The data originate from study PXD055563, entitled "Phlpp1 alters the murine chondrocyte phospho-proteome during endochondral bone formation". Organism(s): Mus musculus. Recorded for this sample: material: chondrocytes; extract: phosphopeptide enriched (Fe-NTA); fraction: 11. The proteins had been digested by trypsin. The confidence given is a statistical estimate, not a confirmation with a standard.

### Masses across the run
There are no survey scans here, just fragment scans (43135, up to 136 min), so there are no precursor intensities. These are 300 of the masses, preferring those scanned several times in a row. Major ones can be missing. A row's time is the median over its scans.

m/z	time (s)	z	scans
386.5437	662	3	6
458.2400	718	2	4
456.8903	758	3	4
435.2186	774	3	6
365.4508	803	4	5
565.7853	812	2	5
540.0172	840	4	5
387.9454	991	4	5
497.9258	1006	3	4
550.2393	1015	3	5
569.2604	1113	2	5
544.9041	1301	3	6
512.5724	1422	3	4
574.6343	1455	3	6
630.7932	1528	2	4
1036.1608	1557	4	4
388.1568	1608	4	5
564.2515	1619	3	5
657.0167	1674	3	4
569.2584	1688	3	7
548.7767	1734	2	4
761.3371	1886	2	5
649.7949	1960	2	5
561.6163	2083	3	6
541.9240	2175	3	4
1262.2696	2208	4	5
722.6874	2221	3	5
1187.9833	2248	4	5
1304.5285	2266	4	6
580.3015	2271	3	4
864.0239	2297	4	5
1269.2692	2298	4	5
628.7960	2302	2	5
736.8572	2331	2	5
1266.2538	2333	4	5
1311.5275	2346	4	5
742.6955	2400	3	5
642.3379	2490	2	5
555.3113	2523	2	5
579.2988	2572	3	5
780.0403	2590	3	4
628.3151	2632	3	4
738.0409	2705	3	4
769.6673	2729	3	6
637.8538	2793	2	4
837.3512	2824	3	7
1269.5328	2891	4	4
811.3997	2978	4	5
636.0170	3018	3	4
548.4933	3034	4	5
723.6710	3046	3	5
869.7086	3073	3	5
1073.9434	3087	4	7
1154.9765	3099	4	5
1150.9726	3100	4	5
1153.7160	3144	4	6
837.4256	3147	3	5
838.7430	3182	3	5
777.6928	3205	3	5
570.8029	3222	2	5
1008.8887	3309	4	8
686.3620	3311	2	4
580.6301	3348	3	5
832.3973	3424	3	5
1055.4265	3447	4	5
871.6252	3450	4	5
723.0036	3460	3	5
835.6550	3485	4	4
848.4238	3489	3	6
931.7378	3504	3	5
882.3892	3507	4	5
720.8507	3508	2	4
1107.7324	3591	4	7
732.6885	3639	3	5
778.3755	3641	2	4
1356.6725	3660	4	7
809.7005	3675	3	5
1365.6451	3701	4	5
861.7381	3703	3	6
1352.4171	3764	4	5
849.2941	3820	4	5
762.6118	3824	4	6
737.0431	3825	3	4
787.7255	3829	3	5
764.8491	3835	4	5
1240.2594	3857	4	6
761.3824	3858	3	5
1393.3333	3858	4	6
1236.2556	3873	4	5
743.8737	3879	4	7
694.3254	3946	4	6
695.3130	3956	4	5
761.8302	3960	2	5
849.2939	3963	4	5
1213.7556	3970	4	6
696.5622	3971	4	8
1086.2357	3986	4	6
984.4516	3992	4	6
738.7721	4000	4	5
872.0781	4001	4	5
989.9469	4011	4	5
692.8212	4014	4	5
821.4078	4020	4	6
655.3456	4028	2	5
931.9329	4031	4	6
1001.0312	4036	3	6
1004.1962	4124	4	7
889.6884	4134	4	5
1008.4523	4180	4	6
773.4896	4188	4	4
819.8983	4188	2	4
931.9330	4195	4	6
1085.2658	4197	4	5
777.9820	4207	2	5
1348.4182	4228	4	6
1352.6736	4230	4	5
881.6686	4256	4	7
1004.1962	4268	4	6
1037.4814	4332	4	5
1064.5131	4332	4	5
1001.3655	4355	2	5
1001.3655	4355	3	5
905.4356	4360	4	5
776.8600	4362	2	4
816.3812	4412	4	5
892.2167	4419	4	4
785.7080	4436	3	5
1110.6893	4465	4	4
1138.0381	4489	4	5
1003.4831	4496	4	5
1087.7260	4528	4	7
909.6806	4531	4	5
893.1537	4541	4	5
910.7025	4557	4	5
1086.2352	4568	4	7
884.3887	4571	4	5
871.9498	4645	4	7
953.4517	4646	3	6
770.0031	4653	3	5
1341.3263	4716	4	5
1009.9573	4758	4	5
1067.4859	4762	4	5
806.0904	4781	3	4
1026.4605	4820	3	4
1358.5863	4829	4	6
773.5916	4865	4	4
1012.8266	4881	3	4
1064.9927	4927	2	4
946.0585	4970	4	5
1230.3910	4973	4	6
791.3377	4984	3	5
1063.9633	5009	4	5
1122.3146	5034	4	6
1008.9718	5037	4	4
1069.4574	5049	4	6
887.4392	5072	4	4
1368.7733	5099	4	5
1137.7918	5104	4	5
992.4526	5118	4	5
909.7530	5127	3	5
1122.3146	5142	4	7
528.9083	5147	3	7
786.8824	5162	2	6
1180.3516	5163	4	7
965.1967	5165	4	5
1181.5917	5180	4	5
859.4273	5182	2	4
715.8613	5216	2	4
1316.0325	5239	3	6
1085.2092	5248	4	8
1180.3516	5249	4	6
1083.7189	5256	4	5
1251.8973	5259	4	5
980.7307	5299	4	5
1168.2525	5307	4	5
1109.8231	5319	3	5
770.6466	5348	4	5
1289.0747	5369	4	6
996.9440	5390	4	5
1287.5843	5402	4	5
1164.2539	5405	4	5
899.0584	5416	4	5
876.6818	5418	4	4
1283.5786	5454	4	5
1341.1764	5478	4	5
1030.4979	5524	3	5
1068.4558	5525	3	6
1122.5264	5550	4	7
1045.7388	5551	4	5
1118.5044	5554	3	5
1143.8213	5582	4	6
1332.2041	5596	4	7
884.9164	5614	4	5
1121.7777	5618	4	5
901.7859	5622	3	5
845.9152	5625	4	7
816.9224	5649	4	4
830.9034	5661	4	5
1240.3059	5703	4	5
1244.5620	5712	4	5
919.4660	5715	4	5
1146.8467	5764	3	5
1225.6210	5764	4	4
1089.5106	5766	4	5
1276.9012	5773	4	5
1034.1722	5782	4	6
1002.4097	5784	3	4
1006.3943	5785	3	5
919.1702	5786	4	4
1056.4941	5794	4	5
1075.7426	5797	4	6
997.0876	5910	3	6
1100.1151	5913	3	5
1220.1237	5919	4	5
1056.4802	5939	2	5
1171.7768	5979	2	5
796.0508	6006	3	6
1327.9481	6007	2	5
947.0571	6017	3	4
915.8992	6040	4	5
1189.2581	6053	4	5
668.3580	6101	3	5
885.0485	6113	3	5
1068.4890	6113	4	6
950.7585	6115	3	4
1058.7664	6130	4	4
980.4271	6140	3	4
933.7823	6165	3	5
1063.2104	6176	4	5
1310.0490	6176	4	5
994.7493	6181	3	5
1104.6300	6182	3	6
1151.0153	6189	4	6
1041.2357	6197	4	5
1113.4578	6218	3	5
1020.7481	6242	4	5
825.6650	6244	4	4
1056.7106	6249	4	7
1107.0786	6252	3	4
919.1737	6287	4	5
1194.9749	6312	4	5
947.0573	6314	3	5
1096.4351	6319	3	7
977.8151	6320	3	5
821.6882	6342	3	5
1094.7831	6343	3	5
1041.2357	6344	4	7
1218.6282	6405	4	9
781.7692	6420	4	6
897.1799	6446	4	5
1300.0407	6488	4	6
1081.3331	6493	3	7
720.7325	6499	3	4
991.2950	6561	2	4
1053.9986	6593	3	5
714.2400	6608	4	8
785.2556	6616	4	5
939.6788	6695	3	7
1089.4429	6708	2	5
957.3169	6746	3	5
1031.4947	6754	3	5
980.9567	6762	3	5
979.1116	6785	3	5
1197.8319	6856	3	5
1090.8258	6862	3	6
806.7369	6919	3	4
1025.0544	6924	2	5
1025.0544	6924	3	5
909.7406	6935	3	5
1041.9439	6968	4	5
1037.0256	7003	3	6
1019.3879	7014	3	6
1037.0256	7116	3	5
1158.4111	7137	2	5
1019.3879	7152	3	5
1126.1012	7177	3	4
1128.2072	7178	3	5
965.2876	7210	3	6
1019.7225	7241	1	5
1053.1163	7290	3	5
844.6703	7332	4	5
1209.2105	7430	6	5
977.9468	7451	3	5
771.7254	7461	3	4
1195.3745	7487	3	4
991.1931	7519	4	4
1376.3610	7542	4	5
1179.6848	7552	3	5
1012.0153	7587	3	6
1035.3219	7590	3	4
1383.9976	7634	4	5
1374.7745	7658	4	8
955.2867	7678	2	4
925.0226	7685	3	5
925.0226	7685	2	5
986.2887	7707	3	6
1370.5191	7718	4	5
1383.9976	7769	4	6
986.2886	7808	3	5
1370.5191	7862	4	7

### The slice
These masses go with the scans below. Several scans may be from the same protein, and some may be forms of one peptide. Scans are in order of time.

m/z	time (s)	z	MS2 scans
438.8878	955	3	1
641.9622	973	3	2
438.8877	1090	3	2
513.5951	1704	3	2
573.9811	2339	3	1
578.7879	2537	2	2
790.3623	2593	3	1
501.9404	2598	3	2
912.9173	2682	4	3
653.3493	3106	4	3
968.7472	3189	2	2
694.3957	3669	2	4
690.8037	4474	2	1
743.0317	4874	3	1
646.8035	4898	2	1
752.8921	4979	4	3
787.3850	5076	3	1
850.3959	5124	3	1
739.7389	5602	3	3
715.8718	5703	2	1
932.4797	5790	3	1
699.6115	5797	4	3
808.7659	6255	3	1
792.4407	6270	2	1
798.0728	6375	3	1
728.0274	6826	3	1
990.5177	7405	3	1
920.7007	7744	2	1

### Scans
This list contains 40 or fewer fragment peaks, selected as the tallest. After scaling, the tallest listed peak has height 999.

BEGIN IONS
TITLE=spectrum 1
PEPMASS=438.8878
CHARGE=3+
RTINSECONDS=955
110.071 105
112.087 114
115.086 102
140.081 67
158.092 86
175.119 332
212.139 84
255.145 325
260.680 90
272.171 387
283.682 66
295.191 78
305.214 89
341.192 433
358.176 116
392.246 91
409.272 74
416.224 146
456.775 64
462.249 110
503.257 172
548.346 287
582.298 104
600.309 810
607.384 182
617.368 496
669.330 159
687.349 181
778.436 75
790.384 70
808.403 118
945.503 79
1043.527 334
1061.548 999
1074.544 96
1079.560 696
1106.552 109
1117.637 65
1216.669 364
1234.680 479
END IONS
Peak labels:
617.368	b3-H2O
341.192	y3-H3PO4
272.171	y2
175.119	y1
255.145	y2-NH3
548.346	b2
607.384	a3
669.330	y7-H3PO4
112.087	immonium R-NH3
582.298	y6-H3PO4
392.246	b1
305.214	whole tag
158.092	y1-NH3
945.503	b7-H3PO4
Best candidate: (+304.21)-SRSGPSS(+79.97)PR
Estimated probability: 75%
Runners-up: (+304.21)-SRS(+79.97)PGSSPR, probability 15%

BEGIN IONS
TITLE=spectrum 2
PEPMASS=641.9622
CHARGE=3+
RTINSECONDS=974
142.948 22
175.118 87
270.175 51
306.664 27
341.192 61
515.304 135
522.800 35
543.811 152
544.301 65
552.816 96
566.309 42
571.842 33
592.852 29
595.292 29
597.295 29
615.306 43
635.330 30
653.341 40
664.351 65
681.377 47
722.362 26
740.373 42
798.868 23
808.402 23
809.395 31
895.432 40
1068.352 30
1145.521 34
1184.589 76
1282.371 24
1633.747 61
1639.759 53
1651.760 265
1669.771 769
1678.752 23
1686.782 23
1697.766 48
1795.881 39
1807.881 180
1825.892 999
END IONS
Peak labels:
515.304	y4
175.118	y1
341.192	y6-H3PO4(2+)
681.377	y6-H3PO4
740.373	b5
566.309	b3
653.341	b4
1145.521	b10
809.395	b6-H2O
635.330	b4-H2O
722.362	b5-H2O
Best candidate: (+304.21)-SSSSSSSSGSPS(+79.97)PSRR
Estimated probability: 90%

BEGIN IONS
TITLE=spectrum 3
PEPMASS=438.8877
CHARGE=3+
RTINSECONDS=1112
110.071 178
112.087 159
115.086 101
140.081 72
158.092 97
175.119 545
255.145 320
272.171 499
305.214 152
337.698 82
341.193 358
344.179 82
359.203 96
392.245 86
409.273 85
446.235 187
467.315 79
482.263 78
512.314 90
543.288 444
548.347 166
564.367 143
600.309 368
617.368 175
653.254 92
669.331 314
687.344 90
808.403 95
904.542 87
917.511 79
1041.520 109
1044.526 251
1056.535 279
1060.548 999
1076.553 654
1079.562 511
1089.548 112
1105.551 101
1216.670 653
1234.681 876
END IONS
Peak labels:
175.119	y1
272.171	y2
543.288	y5
600.309	y6
341.193	y3-H2O
255.145	y2-NH3
669.331	y7-H3PO4
446.235	y4
617.368	b3-H3PO4
548.347	b2
112.087	immonium R-NH3
305.214	whole tag
158.092	y1-NH3
359.203	y3
687.344	a3
392.245	b1
337.698	b4-H3PO4(2+)
Best candidate: (+304.21)-SRS(+79.97)GPSSPR
Estimated probability: 99%

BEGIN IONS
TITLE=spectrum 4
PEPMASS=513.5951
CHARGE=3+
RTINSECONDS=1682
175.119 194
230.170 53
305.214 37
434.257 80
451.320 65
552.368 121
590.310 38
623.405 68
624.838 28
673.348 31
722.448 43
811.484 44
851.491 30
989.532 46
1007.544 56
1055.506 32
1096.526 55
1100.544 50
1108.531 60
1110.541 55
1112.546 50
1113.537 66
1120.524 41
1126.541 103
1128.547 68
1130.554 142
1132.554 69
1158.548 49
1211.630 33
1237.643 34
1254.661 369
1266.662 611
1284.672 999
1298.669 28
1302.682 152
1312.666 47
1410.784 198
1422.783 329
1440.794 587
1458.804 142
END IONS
Peak labels:
1266.662	b6-H3PO4
175.119	y1
434.257	b1
1007.544	y6-H3PO4
722.448	y3
590.310	b3-H3PO4
305.214	whole tag
851.491	y4
Best candidate: (+304.21)-ESS(+79.97)EK(+304.21)DR
Estimated probability: 50%
Runners-up: (+304.21)-ES(+79.97)SEK(+304.21)DR, probability 50%

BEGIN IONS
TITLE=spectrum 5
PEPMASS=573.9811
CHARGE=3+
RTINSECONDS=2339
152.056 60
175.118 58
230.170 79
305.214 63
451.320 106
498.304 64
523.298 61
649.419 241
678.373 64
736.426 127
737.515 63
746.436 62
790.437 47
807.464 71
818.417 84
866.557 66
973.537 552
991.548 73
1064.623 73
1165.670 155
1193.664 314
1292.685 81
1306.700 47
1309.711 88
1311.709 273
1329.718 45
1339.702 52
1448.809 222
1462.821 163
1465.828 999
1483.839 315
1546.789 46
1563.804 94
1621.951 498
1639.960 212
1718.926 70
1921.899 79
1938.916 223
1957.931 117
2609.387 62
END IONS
Peak labels:
973.537	b7-H3PO4
649.419	y3
736.426	b4
451.320	y1
807.464	b5
305.214	whole tag
790.437	b5-NH3
Best candidate: (+304.21)-SSTRAPS(+79.97)PTK(+304.21)
Estimated probability: 90%

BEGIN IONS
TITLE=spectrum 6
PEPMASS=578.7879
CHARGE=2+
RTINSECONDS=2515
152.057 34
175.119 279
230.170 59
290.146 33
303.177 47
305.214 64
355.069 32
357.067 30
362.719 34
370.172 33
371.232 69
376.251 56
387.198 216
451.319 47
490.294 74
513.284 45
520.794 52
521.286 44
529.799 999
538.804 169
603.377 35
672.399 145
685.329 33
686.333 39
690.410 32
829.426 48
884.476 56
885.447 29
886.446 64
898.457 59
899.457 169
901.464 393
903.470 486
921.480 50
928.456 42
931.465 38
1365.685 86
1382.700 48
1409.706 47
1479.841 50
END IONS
Peak labels:
529.799	precursor-H3PO4(2+)
175.119	y1
387.198	y3
672.399	b4-H3PO4
490.294	b2
305.214	whole tag
884.476	b6-H3PO4
376.251	b1
603.377	b3
290.146	y2
370.172	y3-NH3
Best candidate: (+304.21)-ANLS(+79.97)PDR
Estimated probability: 99%

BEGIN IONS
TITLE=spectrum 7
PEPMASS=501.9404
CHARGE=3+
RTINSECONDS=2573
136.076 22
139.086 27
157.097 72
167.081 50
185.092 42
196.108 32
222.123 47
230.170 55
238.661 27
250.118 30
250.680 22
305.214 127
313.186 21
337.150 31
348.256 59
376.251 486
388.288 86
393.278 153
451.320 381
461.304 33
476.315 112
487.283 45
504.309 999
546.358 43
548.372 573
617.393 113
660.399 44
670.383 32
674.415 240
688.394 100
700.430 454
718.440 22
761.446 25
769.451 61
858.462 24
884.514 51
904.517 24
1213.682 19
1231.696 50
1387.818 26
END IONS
Peak labels:
504.309	b2
548.372	y2
376.251	b1
451.320	y1
305.214	whole tag
617.393	y3-H3PO4
476.315	a2
688.394	b4
157.097	internal PS-CO
348.256	a1
167.081	internal PS-H2O
487.283	b2-NH3
660.399	a4
185.092	internal PS
670.383	b4-H2O
858.462	b6-H3PO4
718.440	y4-H3PO4
Best candidate: (+304.21)-AQPSTS(+79.97)PK(+304.21)
Estimated probability: 90%
Runners-up: (+304.21)-AQPST(+79.97)SPK(+304.21), probability 5%

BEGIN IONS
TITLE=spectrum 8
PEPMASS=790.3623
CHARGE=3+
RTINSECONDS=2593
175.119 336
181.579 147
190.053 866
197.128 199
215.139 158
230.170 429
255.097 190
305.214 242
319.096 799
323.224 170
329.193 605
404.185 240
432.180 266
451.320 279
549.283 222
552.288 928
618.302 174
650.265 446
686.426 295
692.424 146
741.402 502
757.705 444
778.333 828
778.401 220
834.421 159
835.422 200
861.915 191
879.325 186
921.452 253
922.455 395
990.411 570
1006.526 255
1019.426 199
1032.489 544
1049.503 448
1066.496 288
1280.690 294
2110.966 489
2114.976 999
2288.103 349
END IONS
Peak labels:
778.333	y6
990.411	y8
757.705	precursor-H3PO4(3+)
175.119	y1
305.214	whole tag
549.283	b2
861.915	y13-H3PO4(2+)
618.302	y5
Best candidate: (+304.21)-EDGSSK(+304.21)S(+79.97)PDC(+57.02)PVC(+57.02)SR
Estimated probability: 60%
Runners-up: (+304.21)-EDGS(+79.97)SK(+304.21)SPDC(+57.02)PVC(+57.02)SR, probability 20%; (+304.21)-EDGSS(+79.97)K(+304.21)SPDC(+57.02)PVC(+57.02)SR, probability 10%

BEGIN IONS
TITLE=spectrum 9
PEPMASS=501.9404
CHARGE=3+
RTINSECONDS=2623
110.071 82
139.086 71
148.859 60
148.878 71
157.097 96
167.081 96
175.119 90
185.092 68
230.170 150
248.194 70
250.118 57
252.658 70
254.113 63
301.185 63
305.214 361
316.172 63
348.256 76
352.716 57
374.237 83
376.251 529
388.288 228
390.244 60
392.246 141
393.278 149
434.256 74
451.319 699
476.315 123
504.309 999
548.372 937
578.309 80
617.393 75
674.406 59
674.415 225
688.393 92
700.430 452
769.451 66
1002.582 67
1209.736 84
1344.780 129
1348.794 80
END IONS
Same precursor as scan 7. Recurring here: scan 7's b1, b2, b4, y1 and y2.
Peak labels:
504.309	b2
548.372	y2
451.319	y1
376.251	b1
305.214	whole tag
476.315	a2
157.097	internal PS-CO
167.081	internal PS-H2O
688.393	b4
348.256	a1
617.393	y3-H3PO4
185.092	internal PS
Best candidate: (+304.21)-AQPSTS(+79.97)PK(+304.21)
Estimated probability: 90%
Runners-up: (+304.21)-AQPST(+79.97)SPK(+304.21), probability 5%

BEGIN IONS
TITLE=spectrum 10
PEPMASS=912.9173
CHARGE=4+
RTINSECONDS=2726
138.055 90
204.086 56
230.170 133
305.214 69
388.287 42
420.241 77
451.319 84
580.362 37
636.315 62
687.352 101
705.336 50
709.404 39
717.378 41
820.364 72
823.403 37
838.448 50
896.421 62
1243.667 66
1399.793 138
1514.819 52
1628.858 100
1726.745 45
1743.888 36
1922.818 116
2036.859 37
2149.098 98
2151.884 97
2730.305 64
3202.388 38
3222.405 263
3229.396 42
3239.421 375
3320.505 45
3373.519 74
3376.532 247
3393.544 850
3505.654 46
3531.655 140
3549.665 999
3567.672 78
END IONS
Peak labels:
1399.793	y6
1922.818	b16-H3PO4
1628.858	y8
2151.884	b18-H3PO4
451.319	y1
420.241	b1
820.364	b5-H2O
305.214	whole tag
636.315	b3
1514.819	y7
705.336	b4-H2O
838.448	y4
3229.396	y23
709.404	y3
2036.859	b17-H3PO4
580.362	y2
1743.888	y9
Best candidate: (+304.21)-DTDSDREAGTET(+79.97)GGEN(+0.98)NDK(+304.21)EEEEK(+304.21)
Estimated probability: 85%
Runners-up: (+304.21)-DTDSDREAGTET(+79.97)GGENN(+0.98)DK(+304.21)EEEEK(+304.21), probability 5%

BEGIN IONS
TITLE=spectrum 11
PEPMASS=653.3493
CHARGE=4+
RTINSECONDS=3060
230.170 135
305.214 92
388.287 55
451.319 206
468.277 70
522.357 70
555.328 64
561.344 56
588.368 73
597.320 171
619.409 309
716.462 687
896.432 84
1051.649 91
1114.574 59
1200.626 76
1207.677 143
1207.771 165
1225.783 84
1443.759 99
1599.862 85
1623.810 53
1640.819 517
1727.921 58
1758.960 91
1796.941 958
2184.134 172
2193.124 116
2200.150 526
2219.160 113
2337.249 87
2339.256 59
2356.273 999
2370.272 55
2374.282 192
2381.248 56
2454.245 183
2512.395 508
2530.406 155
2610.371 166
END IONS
Peak labels:
1796.941	b10-H3PO4
716.462	y4
619.409	y3
451.319	y1
597.320	b2
2610.371	precursor
1443.759	b7
305.214	whole tag
1599.862	b8
896.432	b5
468.277	b1
522.357	y2
1727.921	b9
Best candidate: (+304.21)-YEPSDK(+304.21)DRQS(+79.97)PPAK(+304.21)
Estimated probability: 99%

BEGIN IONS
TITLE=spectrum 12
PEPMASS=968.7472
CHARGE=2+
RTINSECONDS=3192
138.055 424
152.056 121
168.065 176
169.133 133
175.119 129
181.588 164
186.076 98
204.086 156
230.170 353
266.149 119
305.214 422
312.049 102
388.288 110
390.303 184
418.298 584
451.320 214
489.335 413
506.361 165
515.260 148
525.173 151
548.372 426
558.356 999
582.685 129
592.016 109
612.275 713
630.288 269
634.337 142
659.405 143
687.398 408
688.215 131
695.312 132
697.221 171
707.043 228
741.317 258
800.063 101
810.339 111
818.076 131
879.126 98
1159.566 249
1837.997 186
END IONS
Peak labels: no assignments
Best candidate: unidentified

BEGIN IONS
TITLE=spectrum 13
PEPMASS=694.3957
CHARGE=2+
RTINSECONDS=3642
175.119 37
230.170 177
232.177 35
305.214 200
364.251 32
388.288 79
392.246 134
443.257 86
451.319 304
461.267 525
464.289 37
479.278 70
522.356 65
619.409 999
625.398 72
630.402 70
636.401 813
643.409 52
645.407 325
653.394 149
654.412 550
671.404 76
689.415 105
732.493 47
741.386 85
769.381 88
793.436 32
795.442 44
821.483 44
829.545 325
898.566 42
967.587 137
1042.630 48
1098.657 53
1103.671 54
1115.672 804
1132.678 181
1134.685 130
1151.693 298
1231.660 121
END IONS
Peak labels:
619.409	y3
461.267	b2-H3PO4
829.545	y5
645.407	precursor-H3PO4(2+)
451.319	y1
305.214	whole tag
392.246	b1
769.381	b4
741.386	a4
671.404	b4-H3PO4
522.356	y2
732.493	y4
898.566	y6-H3PO4
364.251	a1
Best candidate: (+304.21)-SS(+79.97)PLPAK(+304.21)
Estimated probability: 99%

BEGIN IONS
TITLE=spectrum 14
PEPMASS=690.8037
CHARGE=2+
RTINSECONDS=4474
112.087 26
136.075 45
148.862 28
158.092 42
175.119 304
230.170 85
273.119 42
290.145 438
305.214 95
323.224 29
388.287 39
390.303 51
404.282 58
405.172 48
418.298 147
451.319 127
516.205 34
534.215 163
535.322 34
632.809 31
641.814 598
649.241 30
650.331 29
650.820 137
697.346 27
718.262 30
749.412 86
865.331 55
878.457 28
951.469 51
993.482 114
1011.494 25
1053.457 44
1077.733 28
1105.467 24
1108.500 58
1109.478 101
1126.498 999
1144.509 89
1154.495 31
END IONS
Peak labels:
641.814	precursor-H3PO4(2+)
290.145	y2
175.119	y1
534.215	y4
418.298	b1
993.482	b6-H3PO4
305.214	whole tag
749.412	b4-H3PO4
865.331	y7-H3PO4
390.303	a1
405.172	y3
273.119	y2-NH3
158.092	y1-NH3
516.205	y4-H2O
718.262	y6-H3PO4
649.241	y5
878.457	b5-H3PO4
112.087	immonium R-NH3
Best candidate: (+304.21)-LFS(+79.97)DEDDR
Estimated probability: 99%

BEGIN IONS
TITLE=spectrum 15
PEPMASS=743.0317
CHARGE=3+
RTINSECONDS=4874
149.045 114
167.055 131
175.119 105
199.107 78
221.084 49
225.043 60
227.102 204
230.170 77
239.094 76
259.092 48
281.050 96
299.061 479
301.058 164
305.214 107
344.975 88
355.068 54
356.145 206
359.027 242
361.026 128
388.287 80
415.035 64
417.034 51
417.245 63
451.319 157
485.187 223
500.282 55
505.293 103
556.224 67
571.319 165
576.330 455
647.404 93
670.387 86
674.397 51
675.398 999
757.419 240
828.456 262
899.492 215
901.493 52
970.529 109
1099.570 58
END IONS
Peak labels:
675.398	b4
576.330	b3
828.456	y8-H3PO4
757.419	y7-H3PO4
485.187	internal PEEE
899.492	y9-H3PO4
356.145	internal PEE
227.102	internal PE
571.319	y5-H3PO4
970.529	y10-H3PO4
305.214	whole tag
175.119	y1
505.293	b2
647.404	a4
670.387	y6-H3PO4
199.107	internal PE-CO
556.224	internal PEEEA
417.245	y3
1099.570	y11-H3PO4
500.282	y4-H3PO4
901.493	b6
259.092	internal EE
Best candidate: (+304.21)-AEAVPEEEAAASVAT(+79.97)LER
Estimated probability: 99%

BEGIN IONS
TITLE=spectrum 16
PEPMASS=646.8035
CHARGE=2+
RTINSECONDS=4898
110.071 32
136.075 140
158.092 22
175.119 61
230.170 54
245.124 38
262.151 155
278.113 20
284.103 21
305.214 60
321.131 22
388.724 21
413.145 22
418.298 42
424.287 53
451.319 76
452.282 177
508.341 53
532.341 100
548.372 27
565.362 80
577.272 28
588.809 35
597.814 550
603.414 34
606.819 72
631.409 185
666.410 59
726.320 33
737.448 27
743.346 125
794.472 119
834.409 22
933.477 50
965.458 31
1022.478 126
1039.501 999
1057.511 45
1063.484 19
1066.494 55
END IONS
Peak labels:
597.814	precursor-H3PO4(2+)
452.282	b1
262.151	y2
743.346	y6-H3PO4
175.119	y1
305.214	whole tag
424.287	a1
933.477	b5-H3PO4
245.124	y2-NH3
577.272	y4
158.092	y1-NH3
Best candidate: (+304.21)-FPS(+79.97)WESR
Estimated probability: 99%
Probable second peptide in the scan: (+304.21)-INVYYNEATGGK(+304.21), 3+, precursor 646.36. Ions: y1 451.319, y2 508.341, b2 532.341, y3 565.362, b3 631.409, y4 666.410, y5 737.448, b4 794.472

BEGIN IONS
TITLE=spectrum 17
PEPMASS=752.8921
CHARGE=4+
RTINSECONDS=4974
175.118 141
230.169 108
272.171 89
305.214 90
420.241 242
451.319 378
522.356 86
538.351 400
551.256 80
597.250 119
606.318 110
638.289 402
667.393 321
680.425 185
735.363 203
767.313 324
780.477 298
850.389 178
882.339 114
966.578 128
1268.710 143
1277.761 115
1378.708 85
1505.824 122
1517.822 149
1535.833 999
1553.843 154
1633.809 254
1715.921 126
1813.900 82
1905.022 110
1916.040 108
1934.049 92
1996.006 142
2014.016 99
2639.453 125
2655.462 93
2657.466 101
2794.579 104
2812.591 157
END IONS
Peak labels:
538.351	y2
451.319	y1
667.393	y3
780.477	y4
1633.809	b12-H3PO4
1268.710	b9-H3PO4
966.578	y6
1277.761	y9
305.214	whole tag
Best candidate: (+304.21)-GRLPNNSS(+79.97)RPST(+79.97)PTISVLESK(+304.21)
Estimated probability: 20%
Runners-up: (+304.21)-GRLPNNS(+79.97)SRPST(+79.97)PTISVLESK(+304.21), probability 20%; (+304.21)-GRLPNNSS(+79.97)RPS(+79.97)TPTISVLESK(+304.21), probability 15%; (+304.21)-GRLPNNS(+79.97)SRPS(+79.97)TPTISVLESK(+304.21), probability 15%

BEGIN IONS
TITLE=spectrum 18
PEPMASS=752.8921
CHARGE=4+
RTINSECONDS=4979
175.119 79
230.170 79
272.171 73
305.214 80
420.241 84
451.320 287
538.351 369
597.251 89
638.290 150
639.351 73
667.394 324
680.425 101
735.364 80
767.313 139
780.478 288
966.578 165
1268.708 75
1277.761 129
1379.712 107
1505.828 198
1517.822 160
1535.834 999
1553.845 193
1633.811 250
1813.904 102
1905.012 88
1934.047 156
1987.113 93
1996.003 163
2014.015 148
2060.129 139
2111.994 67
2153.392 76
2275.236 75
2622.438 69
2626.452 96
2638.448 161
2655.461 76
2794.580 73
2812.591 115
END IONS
Peak labels:
538.351	y2
667.394	y3
780.478	y4
451.320	y1
1633.811	b12-H3PO4
966.578	y6
1277.761	y9
305.214	whole tag
1268.708	b9-H3PO4
2111.994	b16-H2O
Best candidate: (+304.21)-GRLPNNSS(+79.97)RPST(+79.97)PTISVLESK(+304.21)
Estimated probability: 20%
Runners-up: (+304.21)-GRLPNNS(+79.97)SRPST(+79.97)PTISVLESK(+304.21), probability 20%; (+304.21)-GRLPNNSS(+79.97)RPS(+79.97)TPTISVLESK(+304.21), probability 15%; (+304.21)-GRLPNNSSRPS(+79.97)T(+79.97)PTISVLESK(+304.21), probability 15%

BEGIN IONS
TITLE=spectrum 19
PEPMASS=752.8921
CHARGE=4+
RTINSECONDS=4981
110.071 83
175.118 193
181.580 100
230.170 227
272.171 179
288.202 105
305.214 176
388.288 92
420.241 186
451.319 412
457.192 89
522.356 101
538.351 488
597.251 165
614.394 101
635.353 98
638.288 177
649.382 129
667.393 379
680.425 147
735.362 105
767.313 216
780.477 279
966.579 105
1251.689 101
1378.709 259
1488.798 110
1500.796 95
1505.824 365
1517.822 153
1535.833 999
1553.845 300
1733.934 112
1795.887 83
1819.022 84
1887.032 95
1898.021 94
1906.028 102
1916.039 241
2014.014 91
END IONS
Peak labels:
538.351	y2
451.319	y1
667.393	y3
1553.845	b12-H3PO4
780.477	y4
305.214	whole tag
649.382	y3-H2O
966.579	y6
614.394	b3-NH3
635.353	b9-NH3(2+)
Best candidate: (+304.21)-GRLPNNSSRPST(+79.97)PT(+79.97)ISVLESK(+304.21)
Estimated probability: 20%
Runners-up: (+304.21)-GRLPNNSSRPS(+79.97)TPT(+79.97)ISVLESK(+304.21), probability 10%; (+304.21)-GRLPNNSS(+79.97)RPSTPT(+79.97)ISVLESK(+304.21), probability 10%; (+304.21)-GRLPNNS(+79.97)SRPSTPT(+79.97)ISVLESK(+304.21), probability 10%

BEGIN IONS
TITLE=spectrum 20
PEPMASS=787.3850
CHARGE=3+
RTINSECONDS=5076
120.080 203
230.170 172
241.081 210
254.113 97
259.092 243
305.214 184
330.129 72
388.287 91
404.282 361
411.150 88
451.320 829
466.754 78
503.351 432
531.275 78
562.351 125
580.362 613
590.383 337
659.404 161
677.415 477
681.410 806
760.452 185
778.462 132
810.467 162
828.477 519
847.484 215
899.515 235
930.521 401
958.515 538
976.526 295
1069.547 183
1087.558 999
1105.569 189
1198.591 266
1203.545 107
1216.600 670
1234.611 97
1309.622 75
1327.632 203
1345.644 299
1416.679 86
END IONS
Peak labels:
451.320	y1
681.410	y3
580.362	y2
828.477	y4
677.415	b4
503.351	b2
404.282	b1
590.383	b3
976.526	b7-H3PO4
259.092	internal EE
899.515	y5
847.484	b6-H3PO4
241.081	internal EE-H2O
120.080	immonium F
1105.569	b8-H3PO4
760.452	b5-H2O
305.214	whole tag
810.467	y4-H2O
659.404	b4-H2O
778.462	b5
562.351	y2-H2O
1203.545	b8
1234.611	b9-H3PO4
330.129	internal EEA
Best candidate: (+304.21)-VVSSTS(+79.97)EEEEAFTEK(+304.21)
Estimated probability: 98%

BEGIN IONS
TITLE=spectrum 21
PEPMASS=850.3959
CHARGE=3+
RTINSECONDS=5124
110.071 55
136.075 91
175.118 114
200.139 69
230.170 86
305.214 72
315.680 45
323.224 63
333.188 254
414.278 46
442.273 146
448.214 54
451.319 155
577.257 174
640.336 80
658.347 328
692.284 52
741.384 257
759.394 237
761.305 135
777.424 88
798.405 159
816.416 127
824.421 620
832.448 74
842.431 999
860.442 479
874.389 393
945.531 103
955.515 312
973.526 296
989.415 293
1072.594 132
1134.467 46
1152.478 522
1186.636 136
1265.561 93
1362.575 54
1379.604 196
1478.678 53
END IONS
Peak labels:
842.431	b5-H2O
1152.478	y10-H3PO4
860.442	b5
874.389	y8-H3PO4
658.347	b3
955.515	b6-H2O
973.526	b6
989.415	y9-H3PO4
741.384	b4-H2O
333.188	y3
759.394	b4
1379.604	y12-H3PO4
577.257	y5
442.273	b1
1186.636	b8
761.305	y7-H3PO4
1072.594	b7
175.118	y1
945.531	a6
1265.561	y11-H3PO4
136.075	immonium Y
640.336	b3-H2O
832.448	a5
305.214	whole tag
110.071	immonium H
448.214	y4
1478.678	y13-H3PO4
692.284	y6
414.278	a1
Best candidate: (+304.21)-HSETTLVNIYDLS(+79.97)DEDTGR
Estimated probability: 99%

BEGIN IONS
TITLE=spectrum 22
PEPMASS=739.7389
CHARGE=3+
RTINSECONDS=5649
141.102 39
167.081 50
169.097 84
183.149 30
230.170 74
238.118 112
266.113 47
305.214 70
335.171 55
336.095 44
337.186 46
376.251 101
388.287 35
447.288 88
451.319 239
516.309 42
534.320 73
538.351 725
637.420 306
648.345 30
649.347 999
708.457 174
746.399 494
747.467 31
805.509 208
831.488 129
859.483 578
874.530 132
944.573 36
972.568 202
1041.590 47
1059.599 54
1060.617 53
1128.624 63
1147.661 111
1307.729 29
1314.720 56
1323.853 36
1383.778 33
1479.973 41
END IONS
Peak labels:
649.347	b4
538.351	y2
859.483	b6
746.399	b5
637.420	y3
451.319	y1
805.509	y5
972.568	b7
708.457	y4
874.530	y6-H3PO4
831.488	a6
1147.661	y9-H3PO4
376.251	b1
447.288	b2
169.097	internal PA
534.320	b3
305.214	whole tag
1128.624	b9-H2O
1314.720	b11-H3PO4
1059.599	b8
1041.590	b8-H2O
336.095	internal S(+79.97)PA
516.309	b3-H2O
141.102	internal PA-CO
944.573	a7
Best candidate: (+304.21)-AASDPLLSSVS(+79.97)PAVSK(+304.21)
Estimated probability: 98%

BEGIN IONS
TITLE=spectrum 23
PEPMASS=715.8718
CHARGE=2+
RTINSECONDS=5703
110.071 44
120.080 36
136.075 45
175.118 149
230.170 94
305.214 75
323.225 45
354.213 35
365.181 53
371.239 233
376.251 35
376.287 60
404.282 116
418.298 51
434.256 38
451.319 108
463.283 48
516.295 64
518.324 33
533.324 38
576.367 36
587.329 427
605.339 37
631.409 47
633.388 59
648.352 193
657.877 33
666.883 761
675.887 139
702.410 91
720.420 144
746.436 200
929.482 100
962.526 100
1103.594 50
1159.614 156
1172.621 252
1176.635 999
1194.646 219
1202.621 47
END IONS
Peak labels:
666.883	precursor-H3PO4(2+)
587.329	y5-H3PO4
371.239	y3
746.436	b5
175.118	y1
404.282	b1
962.526	b7-H3PO4
929.482	y9-H3PO4
305.214	whole tag
376.287	a1
631.409	b4
120.080	immonium F
354.213	y3-NH3
518.324	b3
Best candidate: (+304.21)-VGGLDFS(+79.97)PVR
Estimated probability: 99%

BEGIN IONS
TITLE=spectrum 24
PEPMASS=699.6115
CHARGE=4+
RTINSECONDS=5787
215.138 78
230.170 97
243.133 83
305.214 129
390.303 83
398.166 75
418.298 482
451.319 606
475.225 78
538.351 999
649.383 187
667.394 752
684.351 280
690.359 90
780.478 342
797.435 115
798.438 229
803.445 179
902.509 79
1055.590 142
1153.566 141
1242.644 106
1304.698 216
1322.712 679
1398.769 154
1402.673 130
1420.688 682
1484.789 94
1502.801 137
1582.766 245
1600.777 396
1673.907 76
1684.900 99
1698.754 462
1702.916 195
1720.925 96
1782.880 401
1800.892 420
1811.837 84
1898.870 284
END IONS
Peak labels:
538.351	y2
667.394	y3
1420.688	b10-H3PO4
451.319	y1
418.298	b1
1698.754	b12-H2O
780.478	y4
1898.870	b14-H2O
649.383	y3-H2O
1055.590	b7-H3PO4
1153.566	b7
305.214	whole tag
1811.837	b13-H2O
243.133	internal LE
390.303	a1
215.138	internal TI
Best candidate: (+304.21)-LPNNS(+79.97)SRPST(+79.97)PTISVLESK(+304.21)
Estimated probability: 40%
Runners-up: (+304.21)-LPNNS(+79.97)SRPS(+79.97)TPTISVLESK(+304.21), probability 20%; (+304.21)-LPNNSS(+79.97)RPST(+79.97)PTISVLESK(+304.21), probability 10%; (+304.21)-LPNNSS(+79.97)RPS(+79.97)TPTISVLESK(+304.21), probability 10%

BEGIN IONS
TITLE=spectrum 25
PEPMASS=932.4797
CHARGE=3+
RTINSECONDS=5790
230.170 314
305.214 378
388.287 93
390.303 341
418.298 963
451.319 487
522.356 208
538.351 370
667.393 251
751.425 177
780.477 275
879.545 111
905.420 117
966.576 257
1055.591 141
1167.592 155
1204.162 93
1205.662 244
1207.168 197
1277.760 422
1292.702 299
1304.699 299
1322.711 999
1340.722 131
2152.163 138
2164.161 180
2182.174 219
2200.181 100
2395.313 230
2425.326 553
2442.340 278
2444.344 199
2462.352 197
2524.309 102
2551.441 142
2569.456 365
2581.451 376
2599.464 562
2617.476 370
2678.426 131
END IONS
Peak labels:
418.298	b1
451.319	y1
1277.760	y9
305.214	whole tag
538.351	y2
390.303	a1
780.477	y4
966.576	y6
667.393	y3
1055.591	b7-H3PO4
879.545	y5
Best candidate: (+304.21)-LPNNS(+79.97)SRPST(+79.97)PTISVLESK(+304.21)
Estimated probability: 35%
Runners-up: (+304.21)-LPNNSS(+79.97)RPST(+79.97)PTISVLESK(+304.21), probability 20%; (+304.21)-LPNNS(+79.97)SRPS(+79.97)TPTISVLESK(+304.21), probability 15%; (+304.21)-LPNNSS(+79.97)RPS(+79.97)TPTISVLESK(+304.21), probability 5%

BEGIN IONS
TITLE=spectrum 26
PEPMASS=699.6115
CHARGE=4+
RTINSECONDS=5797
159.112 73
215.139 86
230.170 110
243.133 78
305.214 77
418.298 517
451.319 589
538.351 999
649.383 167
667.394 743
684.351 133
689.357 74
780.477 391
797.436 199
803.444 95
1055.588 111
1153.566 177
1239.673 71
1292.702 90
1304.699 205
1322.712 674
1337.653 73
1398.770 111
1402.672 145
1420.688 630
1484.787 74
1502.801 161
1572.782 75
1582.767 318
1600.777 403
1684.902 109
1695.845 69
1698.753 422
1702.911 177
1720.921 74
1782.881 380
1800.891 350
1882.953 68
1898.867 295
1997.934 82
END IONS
Peak labels:
538.351	y2
667.394	y3
1420.688	b10-H3PO4
451.319	y1
418.298	b1
1698.753	b12-H2O
780.477	y4
1898.867	b14-H2O
1153.566	b7
649.383	y3-H2O
1055.588	b7-H3PO4
215.139	internal TI
1997.934	b15-H2O
243.133	internal LE
305.214	whole tag
1337.653	b9
1239.673	b9-H3PO4
Best candidate: (+304.21)-LPNNS(+79.97)SRPST(+79.97)PTISVLESK(+304.21)
Estimated probability: 60%
Runners-up: (+304.21)-LPNNSS(+79.97)RPST(+79.97)PTISVLESK(+304.21), probability 15%

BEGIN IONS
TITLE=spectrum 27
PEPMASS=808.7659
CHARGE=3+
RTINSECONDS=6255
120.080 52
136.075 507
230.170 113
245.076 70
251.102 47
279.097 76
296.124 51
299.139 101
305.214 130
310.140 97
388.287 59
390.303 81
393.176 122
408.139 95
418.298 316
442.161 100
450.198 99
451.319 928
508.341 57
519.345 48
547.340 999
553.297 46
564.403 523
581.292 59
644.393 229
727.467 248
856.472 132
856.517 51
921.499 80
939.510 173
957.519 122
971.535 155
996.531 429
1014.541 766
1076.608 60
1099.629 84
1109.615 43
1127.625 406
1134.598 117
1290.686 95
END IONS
Peak labels:
547.340	b2
451.319	y1
1014.541	b7
564.403	y2
136.075	immonium Y
996.531	b7-H2O
1127.625	b8
418.298	b1
727.467	y3
644.393	b3
939.510	b6-H2O
971.535	y5
856.472	b5
305.214	whole tag
957.519	b6
1134.598	y6
442.161	internal YYD
310.140	internal PPD
1290.686	b9
408.139	internal YDE
1099.629	a8
390.303	a1
279.097	internal YD
245.076	internal DE
581.292	internal PPDTGL
856.517	y4
519.345	a2
251.102	internal YD-CO
1109.615	b8-H2O
Best candidate: (+304.21)-IEPPDTGLYYDEYLK(+304.21)
Estimated probability: 99%

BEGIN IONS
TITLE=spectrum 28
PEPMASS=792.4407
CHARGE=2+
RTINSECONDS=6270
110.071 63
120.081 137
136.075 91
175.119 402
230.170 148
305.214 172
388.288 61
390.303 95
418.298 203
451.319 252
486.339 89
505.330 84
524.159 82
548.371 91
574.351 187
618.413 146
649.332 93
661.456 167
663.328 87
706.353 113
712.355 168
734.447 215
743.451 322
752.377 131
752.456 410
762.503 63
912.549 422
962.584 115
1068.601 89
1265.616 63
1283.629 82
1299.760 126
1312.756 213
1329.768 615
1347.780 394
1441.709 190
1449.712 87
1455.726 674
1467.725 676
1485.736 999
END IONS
Peak labels:
912.549	y8
175.119	y1
743.451	precursor-H3PO4(2+)
418.298	b1
574.351	b3-H3PO4
305.214	whole tag
390.303	a1
1068.601	y10-H3PO4
486.339	y4
505.330	b2
Best candidate: (+304.21)-LSS(+79.97)PLSEVIVR
Estimated probability: 99%

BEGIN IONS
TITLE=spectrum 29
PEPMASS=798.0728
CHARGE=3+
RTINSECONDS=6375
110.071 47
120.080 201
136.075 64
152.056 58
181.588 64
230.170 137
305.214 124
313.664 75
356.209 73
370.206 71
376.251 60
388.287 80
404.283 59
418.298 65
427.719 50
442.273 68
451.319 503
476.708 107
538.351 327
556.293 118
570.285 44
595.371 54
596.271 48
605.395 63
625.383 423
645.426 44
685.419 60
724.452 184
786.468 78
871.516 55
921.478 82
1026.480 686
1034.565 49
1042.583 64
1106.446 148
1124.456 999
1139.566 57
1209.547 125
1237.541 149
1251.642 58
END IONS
Peak labels:
1124.456	b7
1026.480	b7-H3PO4
451.319	y1
625.383	y3
538.351	y2
120.080	immonium F
724.452	y4
1237.541	b8
1106.446	b7-H2O
1209.547	a8
305.214	whole tag
476.708	b5(2+)
313.664	b3-H3PO4(2+)
370.206	b4-H3PO4(2+)
442.273	b1
1042.583	y7
1139.566	b8-H3PO4
871.516	y5
427.719	b5-H3PO4(2+)
110.071	immonium H
570.285	b8-H3PO4(2+)
Best candidate: (+304.21)-HDS(+79.97)LDGDILGNFVSSK(+304.21)
Estimated probability: 99%

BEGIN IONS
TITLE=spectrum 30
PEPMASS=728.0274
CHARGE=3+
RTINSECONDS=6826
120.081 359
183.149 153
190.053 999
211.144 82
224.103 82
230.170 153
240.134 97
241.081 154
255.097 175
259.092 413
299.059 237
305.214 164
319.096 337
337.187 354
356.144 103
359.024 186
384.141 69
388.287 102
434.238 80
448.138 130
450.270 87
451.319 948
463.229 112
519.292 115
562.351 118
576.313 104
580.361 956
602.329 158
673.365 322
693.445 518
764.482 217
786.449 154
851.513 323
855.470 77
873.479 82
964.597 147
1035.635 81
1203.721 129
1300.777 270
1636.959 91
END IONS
Peak labels:
190.053	b1
580.361	y2
451.319	y1
693.445	y3
259.092	internal EE
337.187	internal PPAA
319.096	b2
851.513	y5
1300.777	y10
764.482	y4
255.097	b2-CH4SO
305.214	whole tag
241.081	internal EE-H2O
183.149	internal PL-CO
964.597	y6
448.138	b3
1203.721	y9
562.351	y2-H2O
356.144	internal EEP
240.134	internal PAA
1636.959	y14-H3PO4
450.270	internal PPAAL
211.144	internal PL
1035.635	y7
384.141	b3-CH4SO
Best candidate: (+42.01)-M(+15.99)EEPLGS(+79.97)PPAALSALEK(+304.21)
Estimated probability: 99%

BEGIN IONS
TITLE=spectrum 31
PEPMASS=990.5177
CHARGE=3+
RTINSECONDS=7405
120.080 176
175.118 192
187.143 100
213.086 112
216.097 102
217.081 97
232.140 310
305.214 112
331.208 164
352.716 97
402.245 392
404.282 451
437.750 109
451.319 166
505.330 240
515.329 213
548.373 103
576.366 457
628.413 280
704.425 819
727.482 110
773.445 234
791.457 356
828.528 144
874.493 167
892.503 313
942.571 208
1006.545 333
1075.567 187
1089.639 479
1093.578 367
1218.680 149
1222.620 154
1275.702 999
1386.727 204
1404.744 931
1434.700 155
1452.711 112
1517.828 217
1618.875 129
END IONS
Peak labels:
1275.702	y12
1404.744	y13
704.425	b4
1089.639	y10
576.366	b3
404.282	b1
402.245	y4
1093.578	b8
791.457	b5
1006.545	b7
892.503	b6
232.140	y2
628.413	y6
505.330	b2
773.445	b5-H2O
1517.828	y14
515.329	y5
942.571	y9
1386.727	y13-H2O
175.118	y1
1075.567	b8-H2O
120.080	immonium F
874.493	b6-H2O
331.208	y3
1434.700	b11-H2O
1222.620	b9
1218.680	y11
828.528	y8
1618.875	y15
1452.711	b11
305.214	whole tag
727.482	y7
548.373	a3
216.097	internal QS
217.081	internal SE
Best candidate: (+304.21)-VTAQSTNSEETIEGEFNTVLLAVGR
Estimated probability: 99%

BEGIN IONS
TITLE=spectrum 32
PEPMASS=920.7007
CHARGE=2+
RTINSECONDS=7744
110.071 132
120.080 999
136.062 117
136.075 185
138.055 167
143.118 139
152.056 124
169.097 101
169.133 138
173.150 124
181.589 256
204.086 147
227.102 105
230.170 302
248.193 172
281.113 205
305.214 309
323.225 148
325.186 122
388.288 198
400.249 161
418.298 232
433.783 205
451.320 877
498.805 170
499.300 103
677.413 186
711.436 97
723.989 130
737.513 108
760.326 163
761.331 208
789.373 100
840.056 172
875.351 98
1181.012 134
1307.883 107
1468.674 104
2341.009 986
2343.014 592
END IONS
Peak labels: no assignments
Best candidate: no confident match

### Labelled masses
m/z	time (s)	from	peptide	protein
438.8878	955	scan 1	(+304.21)-SRSGPSS(+79.97)PR (uncertain)	Plekhh2, if the peptide is right
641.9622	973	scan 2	(+304.21)-SSSSSSSSGSPS(+79.97)PSRR	Rnps1
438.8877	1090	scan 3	(+304.21)-SRS(+79.97)GPSSPR	Plekhh2
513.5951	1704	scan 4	(+304.21)-ESS(+79.97)EK(+304.21)DR (site uncertain)	Rnps1
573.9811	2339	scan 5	(+304.21)-SSTRAPS(+79.97)PTK(+304.21)	Rnps1
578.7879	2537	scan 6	(+304.21)-ANLS(+79.97)PDR	Zc3h18
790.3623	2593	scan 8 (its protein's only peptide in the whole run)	(+304.21)-EDGSSK(+304.21)S(+79.97)PDC(+57.02)PVC(+57.02)SR (site uncertain)	Maea (rests on one peptide)
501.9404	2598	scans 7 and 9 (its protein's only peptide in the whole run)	(+304.21)-AQPSTS(+79.97)PK(+304.21) (site uncertain)	Znf622 (rests on one peptide)
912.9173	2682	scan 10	(+304.21)-DTDSDREAGTET(+79.97)GGEN(+0.98)NDK(+304.21)EEEEK(+304.21)	Ezh2
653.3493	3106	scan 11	(+304.21)-YEPSDK(+304.21)DRQS(+79.97)PPAK(+304.21)	Zc3h18
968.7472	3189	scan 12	no label	-
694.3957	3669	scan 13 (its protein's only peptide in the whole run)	(+304.21)-SS(+79.97)PLPAK(+304.21)	Mepce (or a close relative) (rests on one peptide)
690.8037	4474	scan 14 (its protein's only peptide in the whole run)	(+304.21)-LFS(+79.97)DEDDR	Lin9 (rests on one peptide)
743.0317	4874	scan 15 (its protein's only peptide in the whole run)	(+304.21)-AEAVPEEEAAASVAT(+79.97)LER	Ppp1r9b (rests on one peptide)
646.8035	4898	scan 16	(+304.21)-FPS(+79.97)WESR	Plekhh2 (or a close relative)
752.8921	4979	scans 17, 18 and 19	(+304.21)-GRLPNNSSRPST(+79.97)PT(+79.97)ISVLESK(+304.21) (only a guess)	Ezh2, if the peptide is right
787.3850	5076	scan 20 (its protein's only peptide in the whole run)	(+304.21)-VVSSTS(+79.97)EEEEAFTEK(+304.21)	Oxr1 (rests on one peptide)
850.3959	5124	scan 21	(+304.21)-HSETTLVNIYDLS(+79.97)DEDTGR	Mindy4
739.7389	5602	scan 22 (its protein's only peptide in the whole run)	(+304.21)-AASDPLLSSVS(+79.97)PAVSK(+304.21)	Tfe3 (rests on one peptide)
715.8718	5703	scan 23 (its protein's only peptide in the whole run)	(+304.21)-VGGLDFS(+79.97)PVR	Foxm1 (rests on one peptide)
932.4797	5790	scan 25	(+304.21)-LPNNS(+79.97)SRPST(+79.97)PTISVLESK(+304.21) (only a guess)	Ezh2, if the peptide is right
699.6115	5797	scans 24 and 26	(+304.21)-LPNNS(+79.97)SRPST(+79.97)PTISVLESK(+304.21) (uncertain)	Ezh2, if the peptide is right
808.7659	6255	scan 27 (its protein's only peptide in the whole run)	(+304.21)-IEPPDTGLYYDEYLK(+304.21)	Nucb2 (rests on one peptide)
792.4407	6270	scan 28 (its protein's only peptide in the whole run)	(+304.21)-LSS(+79.97)PLSEVIVR	Topbp1 (rests on one peptide)
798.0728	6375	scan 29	(+304.21)-HDS(+79.97)LDGDILGNFVSSK(+304.21)	Mindy4
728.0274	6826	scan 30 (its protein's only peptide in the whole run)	(+42.01)-M(+15.99)EEPLGS(+79.97)PPAALSALEK(+304.21)	Rilpl1 (rests on one peptide)
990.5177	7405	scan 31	(+304.21)-VTAQSTNSEETIEGEFNTVLLAVGR	Txnrd1
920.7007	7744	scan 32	no label	-

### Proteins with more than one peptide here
- Scans 2, 4 and 5: 3 peptides of RNA-binding protein with serine-rich domain 1 (Rnps1, Q99M28). These scans cover residues 21-30, 51-57 and 114-129 of its 305 residues.
- Scans 3 and 16: 2 peptides of Pleckstrin homology domain-containing family H member 2 (Plekhh2, Q8C115). These scans cover residues 546-552 and 642-650 of its 1491 residues. 1 of the peptides could also come from a close relative. Scan 1 may belong here too.
- Scans 6 and 11: 2 peptides of Zinc finger CCCH domain-containing protein 18 (Zc3h18, Q0P678). These scans cover residues 829-842 and 844-850 of its 948 residues.
- Scans 21 and 29: 2 peptides of Probable ubiquitin carboxyl-terminal hydrolase MINDY-4 (Mindy4, Q3UQI9). These scans cover residues 111-129 and 141-156 of its 744 residues.